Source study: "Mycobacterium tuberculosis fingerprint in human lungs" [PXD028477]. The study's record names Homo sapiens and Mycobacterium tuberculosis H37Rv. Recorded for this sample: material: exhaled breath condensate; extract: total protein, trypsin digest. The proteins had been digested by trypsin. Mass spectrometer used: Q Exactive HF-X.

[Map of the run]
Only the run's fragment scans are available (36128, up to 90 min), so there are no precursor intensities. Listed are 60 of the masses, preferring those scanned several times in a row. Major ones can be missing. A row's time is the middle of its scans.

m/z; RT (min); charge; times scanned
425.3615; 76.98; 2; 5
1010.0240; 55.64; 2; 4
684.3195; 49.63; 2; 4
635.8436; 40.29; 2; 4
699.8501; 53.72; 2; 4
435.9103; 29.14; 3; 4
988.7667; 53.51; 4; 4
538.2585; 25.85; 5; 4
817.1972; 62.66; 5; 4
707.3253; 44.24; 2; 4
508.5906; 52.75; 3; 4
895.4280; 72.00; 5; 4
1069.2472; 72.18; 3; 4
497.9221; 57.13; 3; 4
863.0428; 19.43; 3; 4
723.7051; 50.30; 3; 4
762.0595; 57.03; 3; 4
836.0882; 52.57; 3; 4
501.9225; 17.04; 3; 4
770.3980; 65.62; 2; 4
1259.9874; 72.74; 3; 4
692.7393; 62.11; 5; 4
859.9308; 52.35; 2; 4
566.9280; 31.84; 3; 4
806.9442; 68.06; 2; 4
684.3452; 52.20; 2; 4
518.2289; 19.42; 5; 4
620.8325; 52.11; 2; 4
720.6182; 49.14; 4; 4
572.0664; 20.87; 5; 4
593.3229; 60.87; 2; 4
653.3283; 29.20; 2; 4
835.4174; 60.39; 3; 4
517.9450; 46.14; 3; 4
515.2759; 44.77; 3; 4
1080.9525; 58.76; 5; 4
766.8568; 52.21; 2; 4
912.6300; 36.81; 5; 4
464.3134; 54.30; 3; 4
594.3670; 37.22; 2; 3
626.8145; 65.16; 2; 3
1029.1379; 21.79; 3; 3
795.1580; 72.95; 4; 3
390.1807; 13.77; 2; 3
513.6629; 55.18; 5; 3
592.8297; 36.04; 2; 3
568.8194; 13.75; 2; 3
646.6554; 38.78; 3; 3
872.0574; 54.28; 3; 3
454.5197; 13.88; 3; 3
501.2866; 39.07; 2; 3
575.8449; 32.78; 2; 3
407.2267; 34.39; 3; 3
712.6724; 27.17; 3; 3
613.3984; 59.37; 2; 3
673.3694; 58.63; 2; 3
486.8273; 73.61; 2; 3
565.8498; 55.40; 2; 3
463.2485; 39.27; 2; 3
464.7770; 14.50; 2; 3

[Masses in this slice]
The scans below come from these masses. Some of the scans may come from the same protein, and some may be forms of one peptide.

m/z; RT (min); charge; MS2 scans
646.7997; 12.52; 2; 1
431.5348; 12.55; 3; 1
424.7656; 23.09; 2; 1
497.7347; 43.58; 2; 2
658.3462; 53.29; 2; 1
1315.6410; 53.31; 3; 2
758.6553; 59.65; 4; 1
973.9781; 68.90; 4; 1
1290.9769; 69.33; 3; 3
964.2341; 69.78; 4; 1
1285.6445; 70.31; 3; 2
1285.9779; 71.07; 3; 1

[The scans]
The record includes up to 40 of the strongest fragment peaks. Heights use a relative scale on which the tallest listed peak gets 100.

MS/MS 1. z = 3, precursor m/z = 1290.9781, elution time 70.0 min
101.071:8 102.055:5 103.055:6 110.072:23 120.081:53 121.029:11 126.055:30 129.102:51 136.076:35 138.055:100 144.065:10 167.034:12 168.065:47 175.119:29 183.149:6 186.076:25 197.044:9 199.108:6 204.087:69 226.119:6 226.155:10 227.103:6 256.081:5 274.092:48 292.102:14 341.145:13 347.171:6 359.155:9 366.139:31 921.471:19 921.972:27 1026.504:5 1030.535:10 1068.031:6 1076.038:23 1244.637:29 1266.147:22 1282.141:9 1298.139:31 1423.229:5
Labelled peaks: 175.119 -> y1, 921.471 -> y14²⁺, 1076.038 -> y17²⁺, 1298.139 -> y21²⁺, 359.155 -> b4, 1266.147 -> y21-CH4SO²⁺, 341.145 -> b4-H2O, 102.055 -> imm. E, 120.081 -> imm. F, 136.076 -> imm. Y, 921.972 -> y14²⁺ M+1
Best match: GTEAVGSTFLEAIPM[+15.9949]SLPPDVEFNRPFLC[+57.0215]ILYDR
Certainty: unlikely

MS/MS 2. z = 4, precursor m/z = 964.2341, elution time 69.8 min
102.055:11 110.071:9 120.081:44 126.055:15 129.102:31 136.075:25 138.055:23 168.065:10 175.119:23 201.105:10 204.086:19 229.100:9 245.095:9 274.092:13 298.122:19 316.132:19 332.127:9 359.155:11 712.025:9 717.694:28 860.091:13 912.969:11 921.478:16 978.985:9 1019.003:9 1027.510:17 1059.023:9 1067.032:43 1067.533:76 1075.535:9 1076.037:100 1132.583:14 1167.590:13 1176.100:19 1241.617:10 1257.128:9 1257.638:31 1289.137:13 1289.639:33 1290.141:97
Labelled peaks: no ion series assigned
Best match: not identified

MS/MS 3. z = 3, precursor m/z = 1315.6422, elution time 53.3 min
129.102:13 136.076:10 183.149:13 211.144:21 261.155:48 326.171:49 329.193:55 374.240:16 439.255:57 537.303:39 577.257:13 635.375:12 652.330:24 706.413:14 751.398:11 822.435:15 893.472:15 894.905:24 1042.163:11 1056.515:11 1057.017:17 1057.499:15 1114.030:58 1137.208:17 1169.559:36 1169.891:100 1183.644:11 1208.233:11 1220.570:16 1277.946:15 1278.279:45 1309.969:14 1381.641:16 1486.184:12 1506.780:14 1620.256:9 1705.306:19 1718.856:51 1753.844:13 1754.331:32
Labelled peaks: no ion series assigned
Best match: unassigned

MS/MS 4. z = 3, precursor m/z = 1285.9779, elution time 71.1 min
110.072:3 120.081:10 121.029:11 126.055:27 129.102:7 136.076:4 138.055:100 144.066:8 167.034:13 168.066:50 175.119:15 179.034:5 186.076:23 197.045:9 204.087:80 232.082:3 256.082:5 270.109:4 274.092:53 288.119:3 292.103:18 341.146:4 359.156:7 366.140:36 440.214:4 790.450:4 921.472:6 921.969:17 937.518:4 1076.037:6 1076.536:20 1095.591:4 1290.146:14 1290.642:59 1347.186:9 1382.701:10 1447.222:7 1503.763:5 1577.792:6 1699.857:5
Labelled peaks: 175.119 -> y1, 921.969 -> y14²⁺, 1076.536 -> y17²⁺, 1290.642 -> y21²⁺, 1347.186 -> y22²⁺, 1382.701 -> y23²⁺, 1447.222 -> y24²⁺, 1503.763 -> y25²⁺, 1699.857 -> y29²⁺, 288.119 -> b3, 359.156 -> b4, 270.109 -> b3-H2O, 341.146 -> b4-H2O, 440.214 -> b5-H2O, 120.081 -> imm. F, 136.076 -> imm. Y
Best match: GTEAVGSTFLEAIPMSLPPDVEFN[+0.9840]RPFLC[+57.0215]ILYDR
Certainty: likely

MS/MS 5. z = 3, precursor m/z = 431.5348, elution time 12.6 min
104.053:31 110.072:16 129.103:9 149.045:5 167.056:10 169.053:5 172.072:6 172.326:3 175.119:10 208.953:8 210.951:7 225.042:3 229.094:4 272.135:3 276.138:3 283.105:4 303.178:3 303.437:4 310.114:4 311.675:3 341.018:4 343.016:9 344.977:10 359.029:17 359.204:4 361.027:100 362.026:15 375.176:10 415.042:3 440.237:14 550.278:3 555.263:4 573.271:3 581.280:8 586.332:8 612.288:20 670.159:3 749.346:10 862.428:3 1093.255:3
Labelled peaks: 175.119 -> y1, 303.178 -> y2, 440.237 -> y3, 555.263 -> y4, 612.288 -> y5, 749.346 -> y6, 375.176 -> y6²⁺, 862.428 -> y7, 581.280 -> y11²⁺, 229.094 -> int(GNG), 310.114 -> int(HGD), 104.053 -> imm. M, 110.072 -> imm. H
Best match: MGNGALHGDHQR
Certainty: confident

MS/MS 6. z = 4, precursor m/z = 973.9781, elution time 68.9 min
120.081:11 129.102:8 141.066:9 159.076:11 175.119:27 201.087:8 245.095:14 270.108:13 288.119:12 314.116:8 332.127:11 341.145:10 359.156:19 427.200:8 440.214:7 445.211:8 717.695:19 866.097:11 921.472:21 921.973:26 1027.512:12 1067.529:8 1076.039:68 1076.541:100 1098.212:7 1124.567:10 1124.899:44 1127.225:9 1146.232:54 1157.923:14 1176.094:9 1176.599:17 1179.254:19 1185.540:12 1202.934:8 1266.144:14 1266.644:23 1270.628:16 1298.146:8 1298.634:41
Labelled peaks: 175.119 -> y1, 921.472 -> y14²⁺, 1027.512 -> y16²⁺, 1076.039 -> y17²⁺, 717.695 -> y17³⁺, 1176.094 -> y19²⁺, 1298.146 -> y21²⁺, 159.076 -> b2, 288.119 -> b3, 359.156 -> b4, 1185.540 -> b12, 1298.634 -> b13, 1067.529 -> y17-NH3²⁺, 1266.144 -> y21-CH4SO²⁺, 141.066 -> b2-H2O, 270.108 -> b3-H2O, 341.145 -> b4-H2O, 440.214 -> b5-H2O, 1270.628 -> a13, 201.087 -> int(EA), 245.095 -> int(PM[+15.9949]), 314.116 -> int(PM[+15.9949]S-H2O), 332.127 -> int(PM[+15.9949]S), 445.211 -> int(IPM[+15.9949]S), 120.081 -> imm. F, 921.973 -> y14²⁺ M+1, 1076.541 -> y17²⁺ M+1, 1176.599 -> y19²⁺ M+1, 1266.644 -> y21-CH4SO²⁺ M+1
Best match: GTEAVGSTFLEAIPM[+15.9949]SLPPDVEFNRPFLC[+57.0215]ILYDR + a sodium ion in place of a proton (+21.982 Da) (site open)
Certainty: unlikely

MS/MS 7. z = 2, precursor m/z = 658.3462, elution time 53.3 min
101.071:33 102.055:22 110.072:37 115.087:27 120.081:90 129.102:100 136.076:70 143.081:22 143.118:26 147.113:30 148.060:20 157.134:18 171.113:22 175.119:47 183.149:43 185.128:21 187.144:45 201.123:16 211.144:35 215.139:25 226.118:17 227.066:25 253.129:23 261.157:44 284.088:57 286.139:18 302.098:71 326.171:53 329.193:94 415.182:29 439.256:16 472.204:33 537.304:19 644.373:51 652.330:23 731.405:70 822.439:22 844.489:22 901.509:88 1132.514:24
Labelled peaks: 175.119 -> y1, 644.373 -> y6, 731.405 -> y7, 844.489 -> y8, 901.509 -> y9, 302.098 -> b3, 415.182 -> b4, 472.204 -> b5, 227.066 -> b2-H2O, 284.088 -> b3-H2O, 286.139 -> int(SPT)
Best match: [+27.9949]-DTGLGLSPTASLR
Certainty: likely
Lower-ranked matches: DT[+27.9949]GLGLSPTASLR, unlikely

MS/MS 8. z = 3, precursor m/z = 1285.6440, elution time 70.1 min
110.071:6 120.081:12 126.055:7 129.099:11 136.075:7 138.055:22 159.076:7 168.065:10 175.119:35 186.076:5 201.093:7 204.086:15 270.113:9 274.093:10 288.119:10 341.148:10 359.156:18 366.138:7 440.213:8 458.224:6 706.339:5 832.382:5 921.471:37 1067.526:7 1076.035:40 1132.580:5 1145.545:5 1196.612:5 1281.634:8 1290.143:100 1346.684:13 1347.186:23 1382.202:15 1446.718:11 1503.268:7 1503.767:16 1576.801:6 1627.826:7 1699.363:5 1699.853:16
Labelled peaks: 175.119 -> y1, 1196.612 -> y9, 921.471 -> y14²⁺, 1076.035 -> y17²⁺, 1132.580 -> y18²⁺, 1290.143 -> y21²⁺, 1346.684 -> y22²⁺, 1382.202 -> y23²⁺, 1446.718 -> y24²⁺, 1503.268 -> y25²⁺, 1576.801 -> y26²⁺, 1699.363 -> y29²⁺, 159.076 -> b2, 288.119 -> b3, 359.156 -> b4, 458.224 -> b5, 1067.526 -> y17-NH3²⁺, 1281.634 -> y21-NH3²⁺, 341.148 -> b4-H2O, 440.213 -> b5-H2O, 832.382 -> b9-H2O, 1145.545 -> b12-H2O, 120.081 -> imm. F, 136.075 -> imm. Y, 1347.186 -> y22²⁺ M+1, 1503.767 -> y25²⁺ M+1, 1699.853 -> y29²⁺ M+1
Best match: GTEAVGSTFLEAIPMSLPPDVEFNRPFLC[+57.0215]ILYDR
Certainty: probable

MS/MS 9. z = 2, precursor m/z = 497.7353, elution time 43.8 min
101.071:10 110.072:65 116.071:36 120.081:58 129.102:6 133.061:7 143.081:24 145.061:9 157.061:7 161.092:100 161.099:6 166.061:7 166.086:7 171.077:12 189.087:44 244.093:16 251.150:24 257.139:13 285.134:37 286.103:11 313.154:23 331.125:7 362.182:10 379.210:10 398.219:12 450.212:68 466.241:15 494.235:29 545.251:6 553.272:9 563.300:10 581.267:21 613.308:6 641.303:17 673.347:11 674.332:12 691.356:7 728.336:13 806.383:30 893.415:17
Labelled peaks: 166.086 -> y1, 313.154 -> y2, 450.212 -> y3, 563.300 -> y4, 691.356 -> y5, 806.383 -> y6, 893.415 -> y7, 189.087 -> b2, 545.251 -> b5, 674.332 -> y5-NH3, 171.077 -> b2-H2O, 286.103 -> b3-H2O, 161.092 -> a2, 244.093 -> int(DQ), 251.150 -> int(IH), 257.139 -> int(HF-CO), 285.134 -> int(HF), 331.125 -> int(SDQ), 379.210 -> int(QIH), 398.219 -> int(IHF), 494.235 -> int(DQIH), 101.071 -> imm. Q, 110.072 -> imm. H, 120.081 -> imm. F
Best match: TSDQIHFF
Certainty: confident

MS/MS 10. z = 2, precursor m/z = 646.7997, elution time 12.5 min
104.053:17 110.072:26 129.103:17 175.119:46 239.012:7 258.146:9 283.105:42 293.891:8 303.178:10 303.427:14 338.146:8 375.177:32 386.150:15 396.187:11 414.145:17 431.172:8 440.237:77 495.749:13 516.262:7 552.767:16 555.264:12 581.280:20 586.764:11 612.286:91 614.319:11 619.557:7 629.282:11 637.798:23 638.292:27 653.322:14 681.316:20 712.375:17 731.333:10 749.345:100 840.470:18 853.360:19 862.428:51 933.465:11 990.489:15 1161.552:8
The same neutral mass as scan 5, in a different charge state and at about the same time. Shared peaks include scan 5's y2, y3, y4, y5, y6, y6²⁺, y7 and y11²⁺.
Labelled peaks: 175.119 -> y1, 303.178 -> y2, 440.237 -> y3, 555.264 -> y4, 612.286 -> y5, 749.345 -> y6, 375.177 -> y6²⁺, 862.428 -> y7, 933.465 -> y8, 990.489 -> y9, 495.749 -> y9²⁺, 552.767 -> y10²⁺, 1161.552 -> y11, 581.280 -> y11²⁺, 431.172 -> b5, 681.316 -> b7, 853.360 -> b9, 731.333 -> y6-H2O, 414.145 -> b5-NH3, 653.322 -> a7, 637.798 -> parent-H2O²⁺, 638.292 -> parent-NH3²⁺, 104.053 -> imm. M, 110.072 -> imm. H
Best match: MGNGALHGDHQR
Certainty: confident

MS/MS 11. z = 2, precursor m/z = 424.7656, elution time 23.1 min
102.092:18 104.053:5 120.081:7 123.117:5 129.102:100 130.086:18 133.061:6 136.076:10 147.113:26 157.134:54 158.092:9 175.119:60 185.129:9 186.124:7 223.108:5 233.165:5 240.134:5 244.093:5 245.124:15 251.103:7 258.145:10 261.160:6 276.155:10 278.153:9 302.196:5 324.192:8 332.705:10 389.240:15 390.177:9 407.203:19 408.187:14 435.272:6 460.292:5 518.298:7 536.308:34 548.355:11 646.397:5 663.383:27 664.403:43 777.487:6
Labelled peaks: 147.113 -> y1, 276.155 -> y2, 389.240 -> y3, 536.308 -> y4, 664.403 -> y5, 332.705 -> y5²⁺, 185.129 -> b2, 460.292 -> b4, 129.102 -> y1-H2O, 130.086 -> y1-NH3, 258.145 -> y2-H2O, 518.298 -> y4-H2O, 646.397 -> y5-H2O, 324.192 -> y5-NH3²⁺, 157.134 -> a2, 233.165 -> int(FL-CO), 261.160 -> int(FL), 120.081 -> imm. F
Best match: LAKFLEK
Certainty: confident

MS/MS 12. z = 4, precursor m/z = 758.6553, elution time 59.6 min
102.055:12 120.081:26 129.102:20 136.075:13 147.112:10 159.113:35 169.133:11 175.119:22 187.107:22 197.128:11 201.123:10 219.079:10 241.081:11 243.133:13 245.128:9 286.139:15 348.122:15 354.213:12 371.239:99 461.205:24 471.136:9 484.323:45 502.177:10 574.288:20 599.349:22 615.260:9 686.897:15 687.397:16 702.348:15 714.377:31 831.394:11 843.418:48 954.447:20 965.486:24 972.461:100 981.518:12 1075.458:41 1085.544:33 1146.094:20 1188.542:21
Labelled peaks: 147.112 -> y1, 981.518 -> y17²⁺, 1146.094 -> y20²⁺, 187.107 -> b2, 129.102 -> y1-H2O, 159.113 -> a2, 102.055 -> imm. E, 120.081 -> imm. F
Best match: SVLGDVGITEVFSDRADLSGITK[+57.0215]EQPLK
Certainty: unlikely
Lower-ranked matches: SVLGDVGITEVFSDRADLSGITKE[+57.0215]QPLK, unlikely

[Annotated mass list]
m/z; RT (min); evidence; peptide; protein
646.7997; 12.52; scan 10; MGNGALHGDHQR; C1QTNF3
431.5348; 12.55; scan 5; MGNGALHGDHQR; C1QTNF3
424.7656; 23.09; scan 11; LAKFLEK; -
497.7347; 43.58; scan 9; TSDQIHFF; -
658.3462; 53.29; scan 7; [+27.9949]-DTGLGLSPTASLR (site uncertain); -
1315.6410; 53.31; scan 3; unknown; -
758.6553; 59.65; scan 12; SVLGDVGITEVFSDRADLSGITK[+57.0215]EQPLK (only a guess); -
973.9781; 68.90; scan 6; GTEAVGSTFLEAIPM[+15.9949]SLPPDVEFNRPFLC[+57.0215]ILYDR and a sodium ion in place of a proton (+21.982 Da), position not fixed by the fragments (only a guess); -
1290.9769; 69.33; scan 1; GTEAVGSTFLEAIPM[+15.9949]SLPPDVEFNRPFLC[+57.0215]ILYDR (only a guess); -
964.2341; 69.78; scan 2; unknown; -
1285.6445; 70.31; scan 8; GTEAVGSTFLEAIPMSLPPDVEFNRPFLC[+57.0215]ILYDR; -
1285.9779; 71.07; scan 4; GTEAVGSTFLEAIPMSLPPDVEFN[+0.9840]RPFLC[+57.0215]ILYDR (uncertain); -